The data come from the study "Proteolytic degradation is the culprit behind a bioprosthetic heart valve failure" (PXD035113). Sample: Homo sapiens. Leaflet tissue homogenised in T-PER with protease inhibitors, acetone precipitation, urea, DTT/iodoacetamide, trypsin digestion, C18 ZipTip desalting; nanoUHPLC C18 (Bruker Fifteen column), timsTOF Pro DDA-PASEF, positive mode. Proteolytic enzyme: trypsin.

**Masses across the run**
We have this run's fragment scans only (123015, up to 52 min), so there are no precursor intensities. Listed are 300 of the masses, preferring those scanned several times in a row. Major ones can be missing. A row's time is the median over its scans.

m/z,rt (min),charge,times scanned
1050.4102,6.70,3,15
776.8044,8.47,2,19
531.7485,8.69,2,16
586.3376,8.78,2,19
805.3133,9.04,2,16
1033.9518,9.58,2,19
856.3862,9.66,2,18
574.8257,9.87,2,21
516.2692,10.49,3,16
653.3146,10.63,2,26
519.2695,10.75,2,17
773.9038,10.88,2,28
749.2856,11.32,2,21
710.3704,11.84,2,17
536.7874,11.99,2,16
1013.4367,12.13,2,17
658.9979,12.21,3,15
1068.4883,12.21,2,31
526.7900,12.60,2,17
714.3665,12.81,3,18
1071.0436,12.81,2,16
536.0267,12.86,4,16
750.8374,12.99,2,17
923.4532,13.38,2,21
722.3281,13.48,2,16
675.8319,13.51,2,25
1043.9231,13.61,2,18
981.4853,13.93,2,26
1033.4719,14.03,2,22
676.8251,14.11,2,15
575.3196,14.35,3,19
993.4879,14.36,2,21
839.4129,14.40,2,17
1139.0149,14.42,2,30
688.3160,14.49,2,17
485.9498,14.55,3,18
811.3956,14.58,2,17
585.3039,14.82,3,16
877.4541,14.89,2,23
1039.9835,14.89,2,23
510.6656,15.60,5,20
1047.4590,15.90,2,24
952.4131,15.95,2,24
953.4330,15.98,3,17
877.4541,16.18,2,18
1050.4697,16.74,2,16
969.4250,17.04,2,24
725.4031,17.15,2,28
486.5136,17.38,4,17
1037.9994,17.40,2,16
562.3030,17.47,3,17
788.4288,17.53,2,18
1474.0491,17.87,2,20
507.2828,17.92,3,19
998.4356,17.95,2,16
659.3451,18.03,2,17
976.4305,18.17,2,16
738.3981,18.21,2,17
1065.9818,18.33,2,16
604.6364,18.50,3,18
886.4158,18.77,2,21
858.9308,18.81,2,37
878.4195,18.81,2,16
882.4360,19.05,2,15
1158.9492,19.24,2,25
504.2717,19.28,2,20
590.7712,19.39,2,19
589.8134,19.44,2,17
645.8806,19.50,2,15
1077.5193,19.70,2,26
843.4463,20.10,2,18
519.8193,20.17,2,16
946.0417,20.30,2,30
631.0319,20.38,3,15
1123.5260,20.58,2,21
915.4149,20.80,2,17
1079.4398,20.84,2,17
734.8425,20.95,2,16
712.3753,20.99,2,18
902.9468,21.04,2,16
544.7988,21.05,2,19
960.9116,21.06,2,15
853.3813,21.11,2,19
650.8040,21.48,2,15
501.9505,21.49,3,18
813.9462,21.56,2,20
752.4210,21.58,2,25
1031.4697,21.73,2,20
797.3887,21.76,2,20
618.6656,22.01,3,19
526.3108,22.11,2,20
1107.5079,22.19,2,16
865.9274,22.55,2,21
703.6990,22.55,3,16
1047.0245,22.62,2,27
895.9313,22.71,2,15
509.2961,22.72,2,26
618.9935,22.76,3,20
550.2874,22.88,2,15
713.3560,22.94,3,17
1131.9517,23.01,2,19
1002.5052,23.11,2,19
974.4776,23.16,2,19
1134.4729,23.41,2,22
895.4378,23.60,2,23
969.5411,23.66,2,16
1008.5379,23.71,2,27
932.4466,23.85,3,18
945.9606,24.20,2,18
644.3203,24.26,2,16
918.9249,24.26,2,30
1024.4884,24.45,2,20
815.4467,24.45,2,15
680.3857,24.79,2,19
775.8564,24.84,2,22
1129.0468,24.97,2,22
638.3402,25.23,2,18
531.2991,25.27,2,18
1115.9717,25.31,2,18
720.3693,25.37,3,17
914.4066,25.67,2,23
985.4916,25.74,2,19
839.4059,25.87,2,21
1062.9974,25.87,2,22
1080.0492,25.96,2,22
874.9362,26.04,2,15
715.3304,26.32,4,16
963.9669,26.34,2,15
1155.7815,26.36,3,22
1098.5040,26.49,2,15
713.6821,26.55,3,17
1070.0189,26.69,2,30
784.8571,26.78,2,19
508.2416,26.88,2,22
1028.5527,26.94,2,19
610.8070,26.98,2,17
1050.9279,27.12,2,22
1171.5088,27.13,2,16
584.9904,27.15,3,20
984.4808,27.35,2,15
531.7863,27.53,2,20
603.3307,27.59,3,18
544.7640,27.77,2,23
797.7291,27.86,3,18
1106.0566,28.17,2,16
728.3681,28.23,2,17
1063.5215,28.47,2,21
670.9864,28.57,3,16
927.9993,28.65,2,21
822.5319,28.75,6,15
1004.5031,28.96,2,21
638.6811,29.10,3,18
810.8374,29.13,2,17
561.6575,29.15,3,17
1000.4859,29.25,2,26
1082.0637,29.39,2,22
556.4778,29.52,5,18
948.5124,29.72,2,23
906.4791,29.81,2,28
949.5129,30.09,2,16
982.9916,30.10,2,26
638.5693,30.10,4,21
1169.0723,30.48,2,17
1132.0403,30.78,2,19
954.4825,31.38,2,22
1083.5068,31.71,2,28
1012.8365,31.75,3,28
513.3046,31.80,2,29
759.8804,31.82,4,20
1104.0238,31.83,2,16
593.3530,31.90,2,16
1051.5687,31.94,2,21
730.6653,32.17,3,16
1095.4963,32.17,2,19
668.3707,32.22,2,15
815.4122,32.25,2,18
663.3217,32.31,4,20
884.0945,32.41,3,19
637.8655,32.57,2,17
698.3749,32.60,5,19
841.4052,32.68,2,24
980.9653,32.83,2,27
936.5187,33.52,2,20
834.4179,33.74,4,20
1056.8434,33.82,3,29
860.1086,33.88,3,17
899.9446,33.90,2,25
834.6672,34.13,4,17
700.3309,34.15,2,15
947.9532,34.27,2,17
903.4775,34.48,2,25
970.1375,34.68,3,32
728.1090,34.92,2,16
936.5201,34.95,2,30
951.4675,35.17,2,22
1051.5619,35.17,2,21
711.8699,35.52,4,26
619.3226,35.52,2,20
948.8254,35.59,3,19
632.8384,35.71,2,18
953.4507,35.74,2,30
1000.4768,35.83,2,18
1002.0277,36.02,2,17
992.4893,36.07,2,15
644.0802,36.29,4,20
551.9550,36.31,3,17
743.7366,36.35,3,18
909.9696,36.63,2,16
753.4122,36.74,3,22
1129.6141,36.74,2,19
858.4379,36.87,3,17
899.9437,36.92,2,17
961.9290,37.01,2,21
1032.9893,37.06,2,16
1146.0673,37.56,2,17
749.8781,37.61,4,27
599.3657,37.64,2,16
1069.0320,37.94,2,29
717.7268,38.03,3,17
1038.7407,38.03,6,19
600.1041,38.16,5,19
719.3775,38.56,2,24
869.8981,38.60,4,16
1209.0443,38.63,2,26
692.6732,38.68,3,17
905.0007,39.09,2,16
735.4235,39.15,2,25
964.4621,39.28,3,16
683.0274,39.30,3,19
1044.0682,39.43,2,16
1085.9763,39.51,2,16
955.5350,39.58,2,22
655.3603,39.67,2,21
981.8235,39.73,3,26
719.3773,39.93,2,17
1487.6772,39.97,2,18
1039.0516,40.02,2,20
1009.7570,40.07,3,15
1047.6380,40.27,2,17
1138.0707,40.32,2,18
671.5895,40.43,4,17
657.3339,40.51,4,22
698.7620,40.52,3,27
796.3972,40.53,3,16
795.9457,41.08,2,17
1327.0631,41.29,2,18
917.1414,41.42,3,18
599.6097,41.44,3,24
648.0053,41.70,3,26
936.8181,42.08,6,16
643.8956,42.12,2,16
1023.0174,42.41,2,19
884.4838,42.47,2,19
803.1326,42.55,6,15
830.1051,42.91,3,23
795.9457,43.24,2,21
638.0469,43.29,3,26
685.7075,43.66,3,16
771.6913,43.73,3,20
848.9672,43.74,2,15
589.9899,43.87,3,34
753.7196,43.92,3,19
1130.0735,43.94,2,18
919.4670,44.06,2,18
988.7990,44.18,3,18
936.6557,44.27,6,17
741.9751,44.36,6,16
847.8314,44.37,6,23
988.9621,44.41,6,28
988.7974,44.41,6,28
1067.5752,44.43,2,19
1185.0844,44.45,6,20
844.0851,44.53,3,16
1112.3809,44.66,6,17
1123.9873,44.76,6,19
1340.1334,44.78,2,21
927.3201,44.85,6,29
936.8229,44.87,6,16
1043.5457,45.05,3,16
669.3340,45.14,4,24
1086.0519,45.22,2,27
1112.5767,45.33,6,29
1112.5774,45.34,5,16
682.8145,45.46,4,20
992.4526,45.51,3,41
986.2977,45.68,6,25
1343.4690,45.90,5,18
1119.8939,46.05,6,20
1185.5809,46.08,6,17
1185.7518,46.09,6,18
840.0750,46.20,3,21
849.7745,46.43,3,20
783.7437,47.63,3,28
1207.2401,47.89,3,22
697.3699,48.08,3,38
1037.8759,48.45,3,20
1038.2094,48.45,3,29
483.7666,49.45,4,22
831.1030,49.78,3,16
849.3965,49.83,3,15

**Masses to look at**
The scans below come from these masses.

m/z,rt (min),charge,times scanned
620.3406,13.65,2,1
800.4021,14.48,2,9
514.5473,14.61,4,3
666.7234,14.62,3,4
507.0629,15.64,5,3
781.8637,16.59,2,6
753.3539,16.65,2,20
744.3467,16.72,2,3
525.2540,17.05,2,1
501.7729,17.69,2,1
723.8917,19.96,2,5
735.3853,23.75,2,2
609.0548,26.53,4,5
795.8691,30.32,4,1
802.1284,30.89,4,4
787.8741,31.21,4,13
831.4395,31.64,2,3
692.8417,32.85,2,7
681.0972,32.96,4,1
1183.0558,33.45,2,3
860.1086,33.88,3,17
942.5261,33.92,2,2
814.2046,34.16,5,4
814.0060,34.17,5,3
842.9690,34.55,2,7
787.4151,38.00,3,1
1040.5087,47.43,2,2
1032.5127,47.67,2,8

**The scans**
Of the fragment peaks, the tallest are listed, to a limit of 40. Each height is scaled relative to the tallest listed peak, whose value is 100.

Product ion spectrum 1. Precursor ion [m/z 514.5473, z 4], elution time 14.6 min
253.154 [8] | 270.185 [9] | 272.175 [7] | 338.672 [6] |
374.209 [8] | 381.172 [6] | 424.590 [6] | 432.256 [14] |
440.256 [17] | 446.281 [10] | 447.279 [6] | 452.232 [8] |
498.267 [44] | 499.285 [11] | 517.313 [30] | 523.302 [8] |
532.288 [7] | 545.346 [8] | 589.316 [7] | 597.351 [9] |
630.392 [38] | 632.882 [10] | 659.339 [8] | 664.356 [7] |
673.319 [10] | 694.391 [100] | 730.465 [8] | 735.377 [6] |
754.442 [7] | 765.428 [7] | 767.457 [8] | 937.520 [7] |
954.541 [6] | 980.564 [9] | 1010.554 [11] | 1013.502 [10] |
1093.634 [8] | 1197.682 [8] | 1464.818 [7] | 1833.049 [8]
Assigned peaks: 272.175 = y2 | 498.267 = y4 | 694.391 = y6 | 440.256 = y7(2+) | 980.564 = y8 | 1093.634 = y9 | 532.288 = b5-NH3 | 338.672 = b7-NH3(2+)
Rank 1: KVSPHSGVVALTK(+57.02)PVPEPR
Probability: 0.40

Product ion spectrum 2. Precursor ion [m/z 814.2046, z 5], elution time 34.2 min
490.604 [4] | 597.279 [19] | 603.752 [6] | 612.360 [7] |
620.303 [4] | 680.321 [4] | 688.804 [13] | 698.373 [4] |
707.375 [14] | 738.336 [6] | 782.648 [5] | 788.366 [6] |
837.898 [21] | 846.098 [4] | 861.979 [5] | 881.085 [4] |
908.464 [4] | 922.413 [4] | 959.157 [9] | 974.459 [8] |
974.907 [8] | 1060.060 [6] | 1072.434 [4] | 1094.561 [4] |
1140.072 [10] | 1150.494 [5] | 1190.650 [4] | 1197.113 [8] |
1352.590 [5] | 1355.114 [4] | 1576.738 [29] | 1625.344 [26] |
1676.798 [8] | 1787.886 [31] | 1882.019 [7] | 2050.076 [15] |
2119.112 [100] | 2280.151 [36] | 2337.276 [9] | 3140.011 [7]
Assigned peaks: 612.360 = y10(2+) | 707.375 = y18(3+) | 2280.151 = y19 | 1197.113 = y20(2+) | 597.279 = b12(2+) | 788.366 = b16(2+) | 837.898 = b17(2+) | 1787.886 = b18 | 974.459 = b19(2+)
Rank 1: KAPDAGGC(+57.02)LHADPDLGVLC(+57.02)PTGC(+57.02)Q(-17.03)LQEALLQQERPIR
Probability: 0.15
Next best: KAPDAGGC(+57.02)LHADPDLGVLC(+57.02)PTGC(+57.02)QLQ(-17.03)EALLQQERPIR, probability 0.15

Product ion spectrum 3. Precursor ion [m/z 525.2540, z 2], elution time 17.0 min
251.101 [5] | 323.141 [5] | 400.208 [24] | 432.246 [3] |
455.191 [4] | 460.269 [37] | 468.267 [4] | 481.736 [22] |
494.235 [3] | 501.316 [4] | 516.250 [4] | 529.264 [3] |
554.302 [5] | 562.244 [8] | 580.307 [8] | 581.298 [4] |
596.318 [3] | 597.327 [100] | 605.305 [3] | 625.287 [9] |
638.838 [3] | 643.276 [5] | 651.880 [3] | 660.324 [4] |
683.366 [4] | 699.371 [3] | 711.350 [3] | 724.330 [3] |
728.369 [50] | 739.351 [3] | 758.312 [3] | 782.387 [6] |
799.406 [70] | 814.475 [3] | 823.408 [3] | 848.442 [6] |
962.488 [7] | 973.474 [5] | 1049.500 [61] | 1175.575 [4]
Assigned peaks: 460.269 = y3 | 597.327 = y4 | 728.369 = y5 | 799.406 = y6 | 400.208 = y6(2+) | 481.736 = y7(2+) | 251.101 = b2 | 580.307 = y4-NH3 | 711.350 = y5-NH3 | 782.387 = y6-NH3 | 758.312 = b6-H2O | 516.250 = precursor-H2O(2+) | 1049.500 = precursor | 455.191 = internal MHW
Rank 1: SYAMHWVR
Probability: 0.99

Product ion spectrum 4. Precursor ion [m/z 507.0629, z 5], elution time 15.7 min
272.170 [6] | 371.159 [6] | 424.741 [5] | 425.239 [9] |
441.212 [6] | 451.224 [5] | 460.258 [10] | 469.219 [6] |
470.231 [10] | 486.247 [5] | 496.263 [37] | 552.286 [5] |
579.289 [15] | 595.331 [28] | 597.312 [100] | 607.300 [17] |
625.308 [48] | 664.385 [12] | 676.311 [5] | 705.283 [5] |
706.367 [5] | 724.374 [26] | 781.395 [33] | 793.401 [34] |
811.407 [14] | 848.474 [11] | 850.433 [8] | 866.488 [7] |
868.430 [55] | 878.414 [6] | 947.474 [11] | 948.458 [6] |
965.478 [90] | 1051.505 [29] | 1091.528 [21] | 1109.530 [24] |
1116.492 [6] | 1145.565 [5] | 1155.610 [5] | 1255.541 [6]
Assigned peaks: nothing assigned
Rank 1: unidentified

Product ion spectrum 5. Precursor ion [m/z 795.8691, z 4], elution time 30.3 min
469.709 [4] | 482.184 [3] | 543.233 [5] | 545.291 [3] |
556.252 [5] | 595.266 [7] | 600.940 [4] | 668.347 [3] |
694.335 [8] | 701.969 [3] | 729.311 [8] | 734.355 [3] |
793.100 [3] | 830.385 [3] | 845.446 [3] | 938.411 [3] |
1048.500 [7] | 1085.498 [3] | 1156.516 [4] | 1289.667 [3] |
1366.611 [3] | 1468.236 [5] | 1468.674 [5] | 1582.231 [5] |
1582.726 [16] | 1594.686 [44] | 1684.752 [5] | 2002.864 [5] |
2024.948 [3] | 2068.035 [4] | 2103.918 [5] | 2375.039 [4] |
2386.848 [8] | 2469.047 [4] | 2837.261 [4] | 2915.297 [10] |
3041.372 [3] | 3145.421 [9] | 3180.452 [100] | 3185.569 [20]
Assigned peaks: 556.252 = y3 | 938.411 = y7 | 469.709 = y7(2+) | 1156.516 = y9 | 482.184 = b4 | 595.266 = b5 | 694.335 = b6 | 2024.948 = b19 | 1048.500 = b20(2+) | 3180.452 = precursor
Rank 1: C(+57.02)SPHLVLSALTSDNHGATYAFSGTHYW(+31.99)R
Probability: 0.40

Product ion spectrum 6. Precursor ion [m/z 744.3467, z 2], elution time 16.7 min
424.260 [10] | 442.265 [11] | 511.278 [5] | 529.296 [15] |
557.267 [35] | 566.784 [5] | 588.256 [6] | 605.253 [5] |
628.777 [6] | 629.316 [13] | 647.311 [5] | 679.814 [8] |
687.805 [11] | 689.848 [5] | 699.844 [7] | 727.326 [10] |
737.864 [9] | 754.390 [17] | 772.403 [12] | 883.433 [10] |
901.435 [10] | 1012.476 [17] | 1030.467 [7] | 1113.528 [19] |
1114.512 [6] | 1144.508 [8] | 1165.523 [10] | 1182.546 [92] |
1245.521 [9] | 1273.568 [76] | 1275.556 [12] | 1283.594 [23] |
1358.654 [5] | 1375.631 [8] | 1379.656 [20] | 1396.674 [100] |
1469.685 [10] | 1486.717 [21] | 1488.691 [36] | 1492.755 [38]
Assigned peaks: 442.265 = y4 | 529.296 = y5 | 772.403 = y7 | 901.435 = y8 | 1012.476 = y9 | 1113.528 = y10 | 557.267 = y10(2+) | 1273.568 = y11 | 687.805 = y12(2+) | 424.260 = y4-H2O | 511.278 = y5-H2O | 754.390 = y7-H2O | 883.433 = y8-H2O | 628.777 = y11-NH3(2+)
Rank 1: ITC(+57.02)TE(-18.01)EGWSPTPK
Probability: 0.55
Next best: ITC(+57.02)TEE(-18.01)GWSPTPK, probability 0.25; ITC(+57.02)T(-18.01)EEGWSPTPK, probability 0.10

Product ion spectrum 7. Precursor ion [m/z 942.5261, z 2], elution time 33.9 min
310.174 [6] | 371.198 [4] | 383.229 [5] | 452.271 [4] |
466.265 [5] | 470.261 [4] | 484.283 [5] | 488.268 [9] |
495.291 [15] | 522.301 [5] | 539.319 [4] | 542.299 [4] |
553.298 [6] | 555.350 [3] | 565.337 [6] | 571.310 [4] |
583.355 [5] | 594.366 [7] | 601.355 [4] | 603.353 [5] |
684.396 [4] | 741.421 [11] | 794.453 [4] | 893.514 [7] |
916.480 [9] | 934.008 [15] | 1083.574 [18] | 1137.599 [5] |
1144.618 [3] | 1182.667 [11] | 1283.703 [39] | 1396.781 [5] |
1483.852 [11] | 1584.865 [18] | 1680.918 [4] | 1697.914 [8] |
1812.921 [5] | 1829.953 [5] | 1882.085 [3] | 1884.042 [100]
Assigned peaks: 310.174 = y2 | 495.291 = y3 | 594.366 = y4 | 741.421 = y5 | 1083.574 = y8 | 542.299 = y8(2+) | 1182.667 = y9 | 1283.703 = y10 | 1396.781 = y11 | 1584.865 = y13 | 1697.914 = y14 | 488.268 = b5 | 601.355 = b6 | 1680.918 = y14-NH3 | 383.229 = b4-H2O | 470.261 = b5-H2O | 583.355 = b6-H2O | 684.396 = b7-H2O | 934.008 = precursor-NH3(2+) | 1884.042 = precursor
Rank 1: VSITSITVENVFVK(+57.02)YK
Probability: 0.85

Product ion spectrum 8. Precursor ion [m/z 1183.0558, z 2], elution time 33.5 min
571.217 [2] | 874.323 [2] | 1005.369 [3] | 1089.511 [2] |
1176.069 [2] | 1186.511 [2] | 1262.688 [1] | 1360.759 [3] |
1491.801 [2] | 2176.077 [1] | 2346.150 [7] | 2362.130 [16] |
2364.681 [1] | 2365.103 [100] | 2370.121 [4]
Assigned peaks: 571.217 = y5 | 874.323 = y8 | 1005.369 = y9 | 1360.759 = b13 | 1491.801 = b14 | 2365.103 = precursor
Rank 1: STGKPTLYNVSLVMSDTAGTC(+57.02)Y
Probability: 0.60

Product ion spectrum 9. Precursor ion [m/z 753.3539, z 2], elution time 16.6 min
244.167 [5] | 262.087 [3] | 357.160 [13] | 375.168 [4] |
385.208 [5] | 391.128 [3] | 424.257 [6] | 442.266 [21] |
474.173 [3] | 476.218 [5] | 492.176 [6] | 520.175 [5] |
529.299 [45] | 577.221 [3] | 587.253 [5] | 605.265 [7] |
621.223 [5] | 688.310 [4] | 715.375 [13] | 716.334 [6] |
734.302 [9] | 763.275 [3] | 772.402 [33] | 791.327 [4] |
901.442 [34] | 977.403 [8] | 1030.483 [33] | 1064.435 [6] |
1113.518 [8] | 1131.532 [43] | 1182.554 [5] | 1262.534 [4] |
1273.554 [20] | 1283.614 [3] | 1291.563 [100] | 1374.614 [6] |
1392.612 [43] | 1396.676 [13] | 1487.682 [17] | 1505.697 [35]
Assigned peaks: 244.167 = y2 | 442.266 = y4 | 529.299 = y5 | 715.375 = y6 | 772.402 = y7 | 901.442 = y8 | 1030.483 = y9 | 1131.532 = y10 | 1291.563 = y11 | 1392.612 = y12 | 375.168 = b3 | 476.218 = b4 | 605.265 = b5 | 734.302 = b6 | 791.327 = b7 | 977.403 = b8 | 1064.435 = b9 | 1262.534 = b11 | 424.257 = y4-H2O | 1113.518 = y10-H2O | 1273.554 = y11-H2O | 357.160 = b3-H2O | 587.253 = b5-H2O | 1505.697 = precursor | 262.087 = internal TC(+57.02) | 391.128 = internal C(+57.02)TE | 492.176 = internal TC(+57.02)TE | 520.175 = internal C(+57.02)TEE
Rank 1: ITC(+57.02)TEEGWSPTPK
Probability: 0.99

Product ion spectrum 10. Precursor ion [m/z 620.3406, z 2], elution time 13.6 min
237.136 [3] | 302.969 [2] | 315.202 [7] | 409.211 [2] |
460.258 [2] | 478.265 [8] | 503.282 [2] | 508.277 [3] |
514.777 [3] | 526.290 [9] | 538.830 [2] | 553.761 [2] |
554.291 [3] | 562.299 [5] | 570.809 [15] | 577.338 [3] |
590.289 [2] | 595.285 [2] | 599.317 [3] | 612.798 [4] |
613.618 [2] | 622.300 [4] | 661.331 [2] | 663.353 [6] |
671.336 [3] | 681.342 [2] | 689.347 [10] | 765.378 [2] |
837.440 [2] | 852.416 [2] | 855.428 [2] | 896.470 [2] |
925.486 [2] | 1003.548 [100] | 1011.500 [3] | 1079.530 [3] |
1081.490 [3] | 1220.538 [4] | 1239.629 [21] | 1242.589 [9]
Assigned peaks: 315.202 = y3 | 478.265 = y4 | 577.338 = y5 | 1003.548 = y9 | 570.809 = y10(2+) | 237.136 = b2 | 562.299 = b5 | 663.353 = b6 | 925.486 = b8 | 460.258 = y4-H2O | 526.290 = internal PQ(+0.98)VTV
Rank 1: VHPQ(+0.98)VTVYPAK
Probability: 0.95

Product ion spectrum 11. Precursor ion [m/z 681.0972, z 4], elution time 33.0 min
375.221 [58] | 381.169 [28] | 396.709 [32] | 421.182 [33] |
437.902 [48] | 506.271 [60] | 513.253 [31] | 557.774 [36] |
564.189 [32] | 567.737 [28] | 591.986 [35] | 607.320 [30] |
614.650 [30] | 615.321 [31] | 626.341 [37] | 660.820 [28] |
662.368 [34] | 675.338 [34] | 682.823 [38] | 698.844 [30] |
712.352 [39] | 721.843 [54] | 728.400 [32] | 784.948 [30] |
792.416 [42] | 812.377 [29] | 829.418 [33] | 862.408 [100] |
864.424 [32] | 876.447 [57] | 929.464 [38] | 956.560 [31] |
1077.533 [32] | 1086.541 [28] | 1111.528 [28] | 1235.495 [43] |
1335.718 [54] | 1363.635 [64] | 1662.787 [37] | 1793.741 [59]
Assigned peaks: nothing assigned
Rank 1: unidentified

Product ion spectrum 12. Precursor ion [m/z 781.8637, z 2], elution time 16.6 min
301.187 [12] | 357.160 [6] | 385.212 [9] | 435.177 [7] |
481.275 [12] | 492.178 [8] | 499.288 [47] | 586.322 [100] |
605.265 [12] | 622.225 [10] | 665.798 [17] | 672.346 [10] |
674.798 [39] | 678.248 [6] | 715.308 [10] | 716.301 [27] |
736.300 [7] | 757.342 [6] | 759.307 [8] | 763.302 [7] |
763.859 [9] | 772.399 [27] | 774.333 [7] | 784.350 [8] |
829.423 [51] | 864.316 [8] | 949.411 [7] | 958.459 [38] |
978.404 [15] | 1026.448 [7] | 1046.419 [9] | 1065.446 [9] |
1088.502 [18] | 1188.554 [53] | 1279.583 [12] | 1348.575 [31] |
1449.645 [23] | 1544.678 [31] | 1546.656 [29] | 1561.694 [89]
Assigned peaks: nothing assigned
Rank 1: no reliable match

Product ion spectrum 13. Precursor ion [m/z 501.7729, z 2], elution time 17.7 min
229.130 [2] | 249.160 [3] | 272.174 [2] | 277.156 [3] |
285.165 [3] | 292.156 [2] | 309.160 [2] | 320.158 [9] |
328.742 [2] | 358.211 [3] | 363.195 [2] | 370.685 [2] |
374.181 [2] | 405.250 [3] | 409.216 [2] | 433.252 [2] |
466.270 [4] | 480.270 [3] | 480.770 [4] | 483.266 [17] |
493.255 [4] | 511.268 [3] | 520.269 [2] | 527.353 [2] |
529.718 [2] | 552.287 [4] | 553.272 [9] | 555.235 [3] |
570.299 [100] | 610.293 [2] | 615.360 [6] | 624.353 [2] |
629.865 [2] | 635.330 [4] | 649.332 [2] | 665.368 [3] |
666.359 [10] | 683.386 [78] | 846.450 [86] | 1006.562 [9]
Assigned peaks: nothing assigned
Rank 1: unassigned

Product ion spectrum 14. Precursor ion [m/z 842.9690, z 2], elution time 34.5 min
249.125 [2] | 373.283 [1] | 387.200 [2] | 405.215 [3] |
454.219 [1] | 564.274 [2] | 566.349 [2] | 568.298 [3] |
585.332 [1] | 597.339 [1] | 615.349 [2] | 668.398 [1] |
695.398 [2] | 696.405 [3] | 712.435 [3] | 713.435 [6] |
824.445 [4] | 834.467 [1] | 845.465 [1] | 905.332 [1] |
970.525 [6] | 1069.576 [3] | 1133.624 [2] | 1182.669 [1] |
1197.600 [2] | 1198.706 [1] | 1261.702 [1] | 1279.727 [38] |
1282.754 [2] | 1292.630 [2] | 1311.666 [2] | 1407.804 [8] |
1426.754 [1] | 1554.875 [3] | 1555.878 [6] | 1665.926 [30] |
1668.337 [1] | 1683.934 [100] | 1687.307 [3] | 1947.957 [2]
Assigned peaks: nothing assigned
Rank 1: unknown

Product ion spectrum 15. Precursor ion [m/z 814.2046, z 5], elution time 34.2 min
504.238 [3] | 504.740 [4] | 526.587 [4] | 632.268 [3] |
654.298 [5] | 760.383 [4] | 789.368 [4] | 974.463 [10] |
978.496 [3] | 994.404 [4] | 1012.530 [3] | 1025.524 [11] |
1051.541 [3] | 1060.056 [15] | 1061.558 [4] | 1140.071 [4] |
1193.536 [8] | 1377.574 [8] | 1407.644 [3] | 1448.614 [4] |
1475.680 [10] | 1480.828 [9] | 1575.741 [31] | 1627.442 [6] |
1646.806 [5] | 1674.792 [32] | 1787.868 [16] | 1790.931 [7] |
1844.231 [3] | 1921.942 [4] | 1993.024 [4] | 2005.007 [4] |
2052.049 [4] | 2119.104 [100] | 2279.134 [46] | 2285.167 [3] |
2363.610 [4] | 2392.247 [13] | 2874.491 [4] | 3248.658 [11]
Assigned peaks: 1480.828 = y12 | 2874.491 = y25 | 504.238 = b10(2+) | 1193.536 = b12 | 1575.741 = b16 | 1674.792 = b17 | 1787.868 = b18 | 974.463 = b19(2+) | 2005.007 = y17-H2O | 1051.541 = y18-H2O(2+) | 1646.806 = y29-H2O(2+)
Rank 1: KAPDAGGC(+57.02)LHADPDLGVLC(+57.02)PTGC(+57.02)Q(-17.03)LQEALLQQERPIR
Probability: 0.25

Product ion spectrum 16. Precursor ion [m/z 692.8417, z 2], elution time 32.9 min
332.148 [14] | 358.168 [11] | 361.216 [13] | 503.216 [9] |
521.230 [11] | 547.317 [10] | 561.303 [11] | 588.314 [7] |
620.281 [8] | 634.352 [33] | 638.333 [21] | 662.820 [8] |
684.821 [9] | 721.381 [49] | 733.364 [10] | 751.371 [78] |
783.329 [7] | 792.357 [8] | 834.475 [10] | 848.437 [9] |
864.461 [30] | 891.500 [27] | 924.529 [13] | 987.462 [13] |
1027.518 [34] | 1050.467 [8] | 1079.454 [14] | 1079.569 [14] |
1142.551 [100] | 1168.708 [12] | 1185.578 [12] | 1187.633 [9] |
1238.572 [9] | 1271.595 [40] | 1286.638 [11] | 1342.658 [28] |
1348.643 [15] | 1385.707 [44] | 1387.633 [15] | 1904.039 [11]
Assigned peaks: 361.216 = y3 | 751.371 = y6 | 864.461 = y7 | 1027.518 = y8 | 1142.551 = y9 | 1271.595 = y10 | 358.168 = b3 | 521.230 = b4 | 733.364 = y6-H2O | 503.216 = b4-H2O
Rank 1: IEDYINEFSVR
Probability: 0.99

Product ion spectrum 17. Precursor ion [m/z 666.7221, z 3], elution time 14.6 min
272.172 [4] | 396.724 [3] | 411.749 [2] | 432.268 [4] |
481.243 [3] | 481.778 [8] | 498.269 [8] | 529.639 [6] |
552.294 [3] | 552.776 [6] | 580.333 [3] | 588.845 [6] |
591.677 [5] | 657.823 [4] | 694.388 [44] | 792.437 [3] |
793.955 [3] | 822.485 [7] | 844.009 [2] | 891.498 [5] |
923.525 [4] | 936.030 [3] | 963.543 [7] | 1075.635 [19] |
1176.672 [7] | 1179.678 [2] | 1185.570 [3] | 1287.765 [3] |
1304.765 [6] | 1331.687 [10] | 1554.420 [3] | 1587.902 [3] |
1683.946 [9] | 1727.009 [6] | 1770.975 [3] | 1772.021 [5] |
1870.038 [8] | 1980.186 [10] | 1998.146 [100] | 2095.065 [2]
Assigned peaks: 272.172 = y2 | 498.269 = y4 | 694.388 = y6 | 822.485 = y7 | 411.749 = y7(2+) | 923.525 = y8 | 793.955 = y15(2+) | 1683.946 = y16 | 1770.975 = y17 | 1870.038 = y18 | 792.437 = b8 | 396.724 = b8(2+) | 891.498 = b9 | 481.778 = b10(2+) | 1075.635 = b11 | 1176.672 = b12 | 588.845 = b12(2+) | 1304.765 = b13 | 1727.009 = b17 | 481.243 = y4-NH3 | 580.333 = b12-NH3(2+) | 1287.765 = b13-NH3 | 1998.146 = precursor
Rank 1: KVSPHSGVVALTKPVPEPR
Probability: 0.99

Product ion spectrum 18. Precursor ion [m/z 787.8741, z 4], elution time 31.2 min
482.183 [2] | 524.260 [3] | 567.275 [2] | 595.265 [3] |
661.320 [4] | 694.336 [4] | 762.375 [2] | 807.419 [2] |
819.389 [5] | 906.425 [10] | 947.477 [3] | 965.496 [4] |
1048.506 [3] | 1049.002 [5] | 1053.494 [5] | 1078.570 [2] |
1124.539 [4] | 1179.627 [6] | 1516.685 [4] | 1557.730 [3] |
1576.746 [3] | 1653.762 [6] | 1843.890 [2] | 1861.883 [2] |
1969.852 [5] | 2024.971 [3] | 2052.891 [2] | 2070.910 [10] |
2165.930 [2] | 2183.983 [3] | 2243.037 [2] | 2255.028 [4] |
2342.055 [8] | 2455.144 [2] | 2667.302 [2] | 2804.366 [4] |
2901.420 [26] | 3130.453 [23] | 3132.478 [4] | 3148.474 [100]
Assigned peaks: 524.260 = y3 | 661.320 = y4 | 762.375 = y5 | 819.389 = y6 | 906.425 = y7 | 1053.494 = y8 | 1124.539 = y9 | 1516.685 = y13 | 1653.762 = y14 | 1969.852 = y17 | 2070.910 = y18 | 2183.983 = y19 | 2255.028 = y20 | 2342.055 = y21 | 2455.144 = y22 | 2667.302 = y24 | 2804.366 = y25 | 2901.420 = y26 | 482.183 = b4 | 595.265 = b5 | 694.336 = b6 | 807.419 = b7 | 965.496 = b9 | 1078.570 = b10 | 1179.627 = b11 | 1861.883 = b18 | 2024.971 = b19 | 1048.506 = b20(2+) | 2243.037 = b21 | 2052.891 = y18-H2O | 947.477 = b9-H2O | 1843.890 = b18-H2O | 567.275 = a5 | 3148.474 = precursor | 1049.002 = b20(2+)+i
Rank 1: C(+57.02)SPHLVLSALTSDNHGATYAFSGTHYWR
Probability: 0.99

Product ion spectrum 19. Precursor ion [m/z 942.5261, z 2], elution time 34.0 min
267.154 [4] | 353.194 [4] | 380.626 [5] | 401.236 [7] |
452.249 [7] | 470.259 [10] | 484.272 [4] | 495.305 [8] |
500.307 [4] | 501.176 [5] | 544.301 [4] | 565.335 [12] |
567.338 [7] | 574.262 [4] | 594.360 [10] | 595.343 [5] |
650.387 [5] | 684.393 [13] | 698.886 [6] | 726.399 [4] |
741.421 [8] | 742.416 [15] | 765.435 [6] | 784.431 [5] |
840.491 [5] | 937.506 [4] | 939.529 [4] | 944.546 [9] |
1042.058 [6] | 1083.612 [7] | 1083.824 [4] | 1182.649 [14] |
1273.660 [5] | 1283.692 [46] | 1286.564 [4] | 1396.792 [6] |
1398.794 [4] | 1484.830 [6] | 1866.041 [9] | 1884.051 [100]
Assigned peaks: 594.360 = y4 | 741.421 = y5 | 840.491 = y6 | 1182.649 = y9 | 1283.692 = y10 | 1396.792 = y11 | 698.886 = y11(2+) | 742.416 = y12(2+) | 401.236 = b4 | 937.506 = y7-NH3 | 784.431 = y13-NH3(2+) | 470.259 = b5-H2O | 684.393 = b7-H2O | 1273.660 = b12-NH3
Rank 1: VSITSITVENVFVK(+57.02)YK
Probability: 0.35

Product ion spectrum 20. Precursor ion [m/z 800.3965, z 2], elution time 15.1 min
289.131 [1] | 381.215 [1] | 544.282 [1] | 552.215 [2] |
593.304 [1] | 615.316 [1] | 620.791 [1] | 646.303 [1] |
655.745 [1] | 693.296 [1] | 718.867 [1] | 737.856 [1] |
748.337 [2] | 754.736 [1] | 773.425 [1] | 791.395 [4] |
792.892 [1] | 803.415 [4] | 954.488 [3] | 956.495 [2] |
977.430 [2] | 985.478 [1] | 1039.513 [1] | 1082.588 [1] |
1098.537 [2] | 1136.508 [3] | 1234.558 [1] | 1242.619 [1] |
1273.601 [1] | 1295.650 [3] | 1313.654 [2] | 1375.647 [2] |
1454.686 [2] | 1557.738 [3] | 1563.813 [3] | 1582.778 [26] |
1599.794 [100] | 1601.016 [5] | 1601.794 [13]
Assigned peaks: 381.215 = y3 | 544.282 = y4 | 615.316 = y5 | 954.488 = y8 | 1082.588 = y9 | 1242.619 = y10 | 1313.654 = y11 | 646.303 = b5 | 985.478 = b8 | 1295.650 = y11-H2O | 1273.601 = b11-NH3 | 791.395 = precursor-H2O(2+) | 1599.794 = precursor
Rank 1: (+57.02)-QTAC(+57.02)KPEIAYAYK
Probability: 0.40

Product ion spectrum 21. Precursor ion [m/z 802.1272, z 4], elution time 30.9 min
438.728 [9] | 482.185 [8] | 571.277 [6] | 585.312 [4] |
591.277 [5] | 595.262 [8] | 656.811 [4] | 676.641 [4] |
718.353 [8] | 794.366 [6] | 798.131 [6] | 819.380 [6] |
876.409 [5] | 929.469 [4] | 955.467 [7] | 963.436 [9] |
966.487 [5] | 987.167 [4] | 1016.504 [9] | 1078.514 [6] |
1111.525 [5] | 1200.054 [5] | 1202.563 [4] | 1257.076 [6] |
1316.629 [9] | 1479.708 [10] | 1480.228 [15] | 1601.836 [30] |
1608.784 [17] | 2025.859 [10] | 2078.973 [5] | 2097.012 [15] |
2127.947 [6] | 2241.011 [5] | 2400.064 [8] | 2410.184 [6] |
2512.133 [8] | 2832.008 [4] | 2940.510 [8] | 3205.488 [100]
Assigned peaks: 718.353 = y4 | 819.380 = y5 | 876.409 = y6 | 963.436 = y7 | 591.277 = y9(2+) | 2127.947 = y18 | 2241.011 = y19 | 1200.054 = y21(2+) | 2512.133 = y22 | 1479.708 = y26(2+) | 482.185 = b4 | 595.262 = b5 | 438.728 = b8-H2O(2+) | 2078.973 = b20-NH3 | 3205.488 = precursor
Rank 1: C(+57.02)SPHLVLSALTSDNHGATYAFSGTH(+57.02)YWR
Probability: 0.35

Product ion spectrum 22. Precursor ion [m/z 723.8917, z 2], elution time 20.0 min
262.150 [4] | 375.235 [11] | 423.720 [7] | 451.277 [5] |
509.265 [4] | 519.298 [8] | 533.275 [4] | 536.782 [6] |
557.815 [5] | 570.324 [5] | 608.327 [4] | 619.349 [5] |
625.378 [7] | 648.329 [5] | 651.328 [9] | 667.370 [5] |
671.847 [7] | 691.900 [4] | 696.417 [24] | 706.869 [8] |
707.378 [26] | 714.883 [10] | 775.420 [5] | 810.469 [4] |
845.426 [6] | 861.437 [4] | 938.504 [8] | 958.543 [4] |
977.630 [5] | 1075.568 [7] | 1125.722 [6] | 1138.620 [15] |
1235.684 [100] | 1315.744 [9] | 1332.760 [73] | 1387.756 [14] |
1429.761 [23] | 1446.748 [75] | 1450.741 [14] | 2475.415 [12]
Assigned peaks: 262.150 = y2 | 375.235 = y3 | 625.378 = y5 | 696.417 = y6 | 810.469 = y7 | 938.504 = y8 | 519.298 = y9(2+) | 1138.620 = y10 | 1235.684 = y11 | 1332.760 = y12 | 509.265 = b5 | 536.782 = b10(2+) | 714.883 = precursor-H2O(2+)
Rank 1: NPPTVQNAHILSR
Probability: 0.99

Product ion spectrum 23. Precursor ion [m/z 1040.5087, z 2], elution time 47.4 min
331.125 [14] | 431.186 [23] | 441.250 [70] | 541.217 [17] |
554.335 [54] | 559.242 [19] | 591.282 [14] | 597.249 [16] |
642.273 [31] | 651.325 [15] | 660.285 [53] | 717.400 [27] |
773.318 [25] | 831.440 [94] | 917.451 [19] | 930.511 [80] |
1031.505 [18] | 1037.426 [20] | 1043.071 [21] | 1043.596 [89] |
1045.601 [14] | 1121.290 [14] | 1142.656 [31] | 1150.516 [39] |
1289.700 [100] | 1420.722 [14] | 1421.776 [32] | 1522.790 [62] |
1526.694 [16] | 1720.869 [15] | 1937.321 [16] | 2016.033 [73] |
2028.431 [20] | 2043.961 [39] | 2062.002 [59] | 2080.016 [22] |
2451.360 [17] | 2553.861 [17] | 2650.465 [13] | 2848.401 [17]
Assigned peaks: 441.250 = y3 | 554.335 = y4 | 717.400 = y5 | 831.440 = y6 | 930.511 = y7 | 1043.596 = y8 | 1142.656 = y9 | 1289.700 = y10 | 559.242 = b5 | 660.285 = b6 | 1037.426 = b9 | 1150.516 = b10 | 1526.694 = b13 | 917.451 = y15-H2O(2+) | 642.273 = b6-H2O | 773.318 = b7-H2O | 1031.505 = precursor-H2O(2+) | 2080.016 = precursor | 331.125 = internal DSQ
Rank 1: DLDSQTMM(+15.99)VLVNYIFFK
Probability: 0.99

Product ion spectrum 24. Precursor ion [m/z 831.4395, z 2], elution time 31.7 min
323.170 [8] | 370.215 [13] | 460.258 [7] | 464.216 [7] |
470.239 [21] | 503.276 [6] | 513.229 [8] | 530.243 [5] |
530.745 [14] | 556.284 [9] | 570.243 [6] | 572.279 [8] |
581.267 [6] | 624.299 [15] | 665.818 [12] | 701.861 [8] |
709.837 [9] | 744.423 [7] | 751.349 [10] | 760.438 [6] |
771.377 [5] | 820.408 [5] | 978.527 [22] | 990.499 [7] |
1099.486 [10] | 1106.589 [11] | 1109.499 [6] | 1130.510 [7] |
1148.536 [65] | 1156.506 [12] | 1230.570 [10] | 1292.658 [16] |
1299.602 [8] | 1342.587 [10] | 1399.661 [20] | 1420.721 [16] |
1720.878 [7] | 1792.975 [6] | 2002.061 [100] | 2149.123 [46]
Assigned peaks: 503.276 = y5 | 744.423 = y7 | 978.527 = y9 | 1106.589 = y10 | 1292.658 = y11 | 1420.721 = y12 | 370.215 = b3 | 556.284 = b4 | 771.377 = b6 | 701.861 = y12-H2O(2+)
Rank 1: (+57.02)-IAQWQSFQLEGGLK
Probability: 0.70

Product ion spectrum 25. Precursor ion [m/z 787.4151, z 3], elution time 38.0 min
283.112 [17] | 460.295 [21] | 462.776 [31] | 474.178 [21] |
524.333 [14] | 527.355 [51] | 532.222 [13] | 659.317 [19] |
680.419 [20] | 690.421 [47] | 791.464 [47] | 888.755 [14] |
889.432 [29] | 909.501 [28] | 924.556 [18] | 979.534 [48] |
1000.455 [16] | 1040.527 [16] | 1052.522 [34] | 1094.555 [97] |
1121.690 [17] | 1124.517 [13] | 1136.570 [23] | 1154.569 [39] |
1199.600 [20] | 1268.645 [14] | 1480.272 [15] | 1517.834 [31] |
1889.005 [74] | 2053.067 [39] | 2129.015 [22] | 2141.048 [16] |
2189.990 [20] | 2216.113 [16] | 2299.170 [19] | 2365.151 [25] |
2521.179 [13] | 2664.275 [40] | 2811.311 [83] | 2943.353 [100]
Assigned peaks: 527.355 = y5 | 690.421 = y6 | 791.464 = y7 | 979.534 = y9 | 1094.555 = y10 | 460.295 = b4 | 909.501 = b8 | 1040.527 = b9 | 1136.570 = b10-NH3
Rank 1: KAFITNFSMIIDGMTYPGIIK
Probability: 0.90

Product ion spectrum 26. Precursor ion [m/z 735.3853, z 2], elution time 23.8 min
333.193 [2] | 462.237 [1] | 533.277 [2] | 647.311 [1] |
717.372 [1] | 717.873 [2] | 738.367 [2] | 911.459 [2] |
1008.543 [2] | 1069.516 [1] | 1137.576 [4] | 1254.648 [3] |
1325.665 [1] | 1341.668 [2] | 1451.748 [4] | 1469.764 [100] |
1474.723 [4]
Assigned peaks: 333.193 = y2 | 462.237 = y3 | 533.277 = y4 | 1254.648 = y11 | 1341.668 = y12 | 1008.543 = b10 | 1137.576 = b11 | 1469.764 = precursor
Rank 1: KSSSGLTYIAEWK
Probability: 0.90

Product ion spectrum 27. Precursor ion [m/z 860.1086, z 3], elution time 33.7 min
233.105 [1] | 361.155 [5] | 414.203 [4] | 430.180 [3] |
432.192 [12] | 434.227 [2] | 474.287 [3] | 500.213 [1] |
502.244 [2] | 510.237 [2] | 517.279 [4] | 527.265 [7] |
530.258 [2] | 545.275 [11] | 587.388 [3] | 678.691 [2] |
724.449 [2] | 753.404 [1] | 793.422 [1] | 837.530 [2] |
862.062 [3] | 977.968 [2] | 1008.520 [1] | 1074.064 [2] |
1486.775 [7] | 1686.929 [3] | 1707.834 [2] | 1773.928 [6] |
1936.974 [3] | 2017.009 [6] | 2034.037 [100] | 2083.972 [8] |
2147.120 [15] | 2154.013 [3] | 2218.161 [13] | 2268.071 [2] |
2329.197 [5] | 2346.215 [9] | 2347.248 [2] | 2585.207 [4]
Assigned peaks: 587.388 = y5 | 724.449 = y6 | 837.530 = y7 | 1486.775 = y13 | 793.422 = y14(2+) | 1773.928 = y16 | 1936.974 = y17 | 2034.037 = y18 | 2147.120 = y19 | 1074.064 = y19(2+) | 2218.161 = y20 | 2346.215 = y21 | 361.155 = b3 | 432.192 = b4 | 545.275 = b5 | 2017.009 = y18-NH3 | 1008.520 = y18-H2O(2+) | 2329.197 = y21-NH3 | 527.265 = b5-H2O | 517.279 = a5
Rank 1: TMQALPYSTVGNSNNYLHLSVLR
Probability: 0.99

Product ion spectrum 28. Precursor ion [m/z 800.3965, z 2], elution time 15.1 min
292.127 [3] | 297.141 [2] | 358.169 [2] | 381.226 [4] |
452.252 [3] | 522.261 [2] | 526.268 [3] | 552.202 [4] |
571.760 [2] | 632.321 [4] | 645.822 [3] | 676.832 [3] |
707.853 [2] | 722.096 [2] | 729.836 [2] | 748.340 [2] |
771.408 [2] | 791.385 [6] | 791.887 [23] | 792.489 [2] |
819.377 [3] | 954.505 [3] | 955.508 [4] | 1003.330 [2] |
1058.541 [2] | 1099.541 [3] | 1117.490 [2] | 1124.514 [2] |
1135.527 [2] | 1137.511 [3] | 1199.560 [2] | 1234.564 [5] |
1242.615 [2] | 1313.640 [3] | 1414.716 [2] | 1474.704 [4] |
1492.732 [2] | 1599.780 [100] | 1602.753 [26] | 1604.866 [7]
Assigned peaks: 954.505 = y8 | 1242.615 = y10 | 1313.640 = y11 | 1414.716 = y12 | 707.853 = y12(2+) | 358.169 = b3 | 645.822 = b11(2+) | 526.268 = y4-H2O | 791.385 = precursor-H2O(2+) | 791.887 = precursor-NH3(2+) | 1599.780 = precursor | 955.508 = y8+i
Rank 1: (+57.02)-QTAC(+57.02)KPEIAYAYK
Probability: 0.40

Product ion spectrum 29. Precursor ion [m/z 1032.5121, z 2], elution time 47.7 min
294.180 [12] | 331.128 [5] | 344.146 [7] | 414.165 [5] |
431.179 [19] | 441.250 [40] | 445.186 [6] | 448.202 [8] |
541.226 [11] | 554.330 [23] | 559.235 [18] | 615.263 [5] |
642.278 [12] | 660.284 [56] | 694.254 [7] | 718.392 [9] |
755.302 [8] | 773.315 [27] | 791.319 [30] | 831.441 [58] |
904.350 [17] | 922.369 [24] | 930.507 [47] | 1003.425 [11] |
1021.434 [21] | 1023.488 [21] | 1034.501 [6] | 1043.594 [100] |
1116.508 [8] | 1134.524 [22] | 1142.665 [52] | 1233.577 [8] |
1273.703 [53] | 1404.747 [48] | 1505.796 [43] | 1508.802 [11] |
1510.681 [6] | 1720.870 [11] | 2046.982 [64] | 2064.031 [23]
Against scan 23, this peptide measures about 15.99 Da lighter. Recurring here: that scan's b5, b6, y3, y4, y6, y7, y8 and y9. Moved by the same mass: scan 23's b9 to 1021.434, b10 to 1134.524, b13 to 1510.681, y10 to 1273.703.
Assigned peaks: 294.180 = y2 | 441.250 = y3 | 554.330 = y4 | 831.441 = y6 | 930.507 = y7 | 1043.594 = y8 | 1142.665 = y9 | 1273.703 = y10 | 1404.747 = y11 | 1505.796 = y12 | 1720.870 = y14 | 344.146 = b3 | 431.179 = b4 | 559.235 = b5 | 660.284 = b6 | 791.319 = b7 | 922.369 = b8 | 1021.434 = b9 | 1134.524 = b10 | 1233.577 = b11 | 1510.681 = b13 | 541.226 = b5-H2O | 642.278 = b6-H2O | 773.315 = b7-H2O | 904.350 = b8-H2O | 1003.425 = b9-H2O | 1116.508 = b10-H2O | 2064.031 = precursor | 331.128 = internal DSQ
Rank 1: DLDSQTMMVLVNYIFFK
Probability: 0.99

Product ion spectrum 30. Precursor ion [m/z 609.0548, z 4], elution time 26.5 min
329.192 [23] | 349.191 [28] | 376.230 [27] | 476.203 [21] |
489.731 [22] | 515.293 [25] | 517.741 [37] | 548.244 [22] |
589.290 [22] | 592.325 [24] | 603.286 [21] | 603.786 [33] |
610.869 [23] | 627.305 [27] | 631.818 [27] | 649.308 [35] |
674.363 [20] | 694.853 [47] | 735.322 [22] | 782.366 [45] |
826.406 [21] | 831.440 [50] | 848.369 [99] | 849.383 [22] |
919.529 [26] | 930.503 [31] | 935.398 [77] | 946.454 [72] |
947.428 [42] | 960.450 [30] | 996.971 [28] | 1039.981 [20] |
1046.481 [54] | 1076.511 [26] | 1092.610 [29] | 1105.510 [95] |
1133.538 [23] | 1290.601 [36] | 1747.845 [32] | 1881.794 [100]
Assigned peaks: nothing assigned
Rank 1: unidentified

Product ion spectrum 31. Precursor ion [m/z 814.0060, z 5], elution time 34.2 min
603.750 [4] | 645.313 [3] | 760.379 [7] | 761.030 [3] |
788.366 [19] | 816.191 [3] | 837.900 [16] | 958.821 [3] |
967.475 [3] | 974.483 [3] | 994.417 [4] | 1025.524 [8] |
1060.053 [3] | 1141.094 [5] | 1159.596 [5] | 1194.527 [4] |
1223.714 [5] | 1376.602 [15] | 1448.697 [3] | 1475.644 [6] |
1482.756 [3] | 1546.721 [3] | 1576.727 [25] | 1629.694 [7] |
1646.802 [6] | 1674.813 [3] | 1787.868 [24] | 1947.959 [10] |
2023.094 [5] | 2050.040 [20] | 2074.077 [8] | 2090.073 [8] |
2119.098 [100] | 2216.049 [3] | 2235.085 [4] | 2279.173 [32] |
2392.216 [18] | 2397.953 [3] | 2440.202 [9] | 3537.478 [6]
Assigned peaks: 1223.714 = y10 | 2119.098 = y18 | 1060.053 = y18(2+) | 2279.173 = y19 | 760.379 = y19(3+) | 2392.216 = y20 | 788.366 = b16(2+) | 1674.813 = b17 | 837.900 = b17(2+) | 1787.868 = b18 | 1646.802 = y29-NH3(2+)
Rank 1: KAPDAGGC(+57.02)LHADPDLGVLC(+57.02)PT(-18.01)GC(+57.02)QLQEALLQQERPIR
Probability: 0.20
Next best: KAPDAGGC(+57.02)LHADPDLGVLC(+57.02)PTGC(+57.02)QLQE(-18.01)ALLQQERPIR, probability 0.15

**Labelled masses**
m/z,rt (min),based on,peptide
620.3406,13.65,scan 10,VHPQ(+0.98)VTVYPAK
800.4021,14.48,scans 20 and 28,(+57.02)-QTAC(+57.02)KPEIAYAYK (only a guess)
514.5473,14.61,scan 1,KVSPHSGVVALTK(+57.02)PVPEPR (only a guess)
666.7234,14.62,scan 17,KVSPHSGVVALTKPVPEPR
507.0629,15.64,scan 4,unknown
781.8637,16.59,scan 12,unknown
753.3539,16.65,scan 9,ITC(+57.02)TEEGWSPTPK
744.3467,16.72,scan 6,ITC(+57.02)TE(-18.01)EGWSPTPK (site uncertain)
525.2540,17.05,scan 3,SYAMHWVR
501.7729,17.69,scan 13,unknown
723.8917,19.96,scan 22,NPPTVQNAHILSR
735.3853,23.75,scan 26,KSSSGLTYIAEWK
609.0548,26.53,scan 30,unknown
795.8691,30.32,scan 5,C(+57.02)SPHLVLSALTSDNHGATYAFSGTHYW(+31.99)R (only a guess)
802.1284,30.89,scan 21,C(+57.02)SPHLVLSALTSDNHGATYAFSGTH(+57.02)YWR (only a guess)
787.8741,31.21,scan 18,C(+57.02)SPHLVLSALTSDNHGATYAFSGTHYWR
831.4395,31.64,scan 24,(+57.02)-IAQWQSFQLEGGLK (uncertain)
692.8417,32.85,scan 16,IEDYINEFSVR
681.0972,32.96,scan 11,unknown
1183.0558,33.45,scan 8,STGKPTLYNVSLVMSDTAGTC(+57.02)Y (uncertain)
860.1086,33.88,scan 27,TMQALPYSTVGNSNNYLHLSVLR
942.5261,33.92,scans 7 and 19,VSITSITVENVFVK(+57.02)YK
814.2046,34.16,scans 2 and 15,KAPDAGGC(+57.02)LHADPDLGVLC(+57.02)PTGC(+57.02)Q(-17.03)LQEALLQQERPIR (only a guess)
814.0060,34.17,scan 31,KAPDAGGC(+57.02)LHADPDLGVLC(+57.02)PT(-18.01)GC(+57.02)QLQEALLQQERPIR (only a guess)
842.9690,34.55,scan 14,unknown
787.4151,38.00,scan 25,KAFITNFSMIIDGMTYPGIIK
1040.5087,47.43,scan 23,DLDSQTMM(+15.99)VLVNYIFFK
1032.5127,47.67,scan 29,DLDSQTMMVLVNYIFFK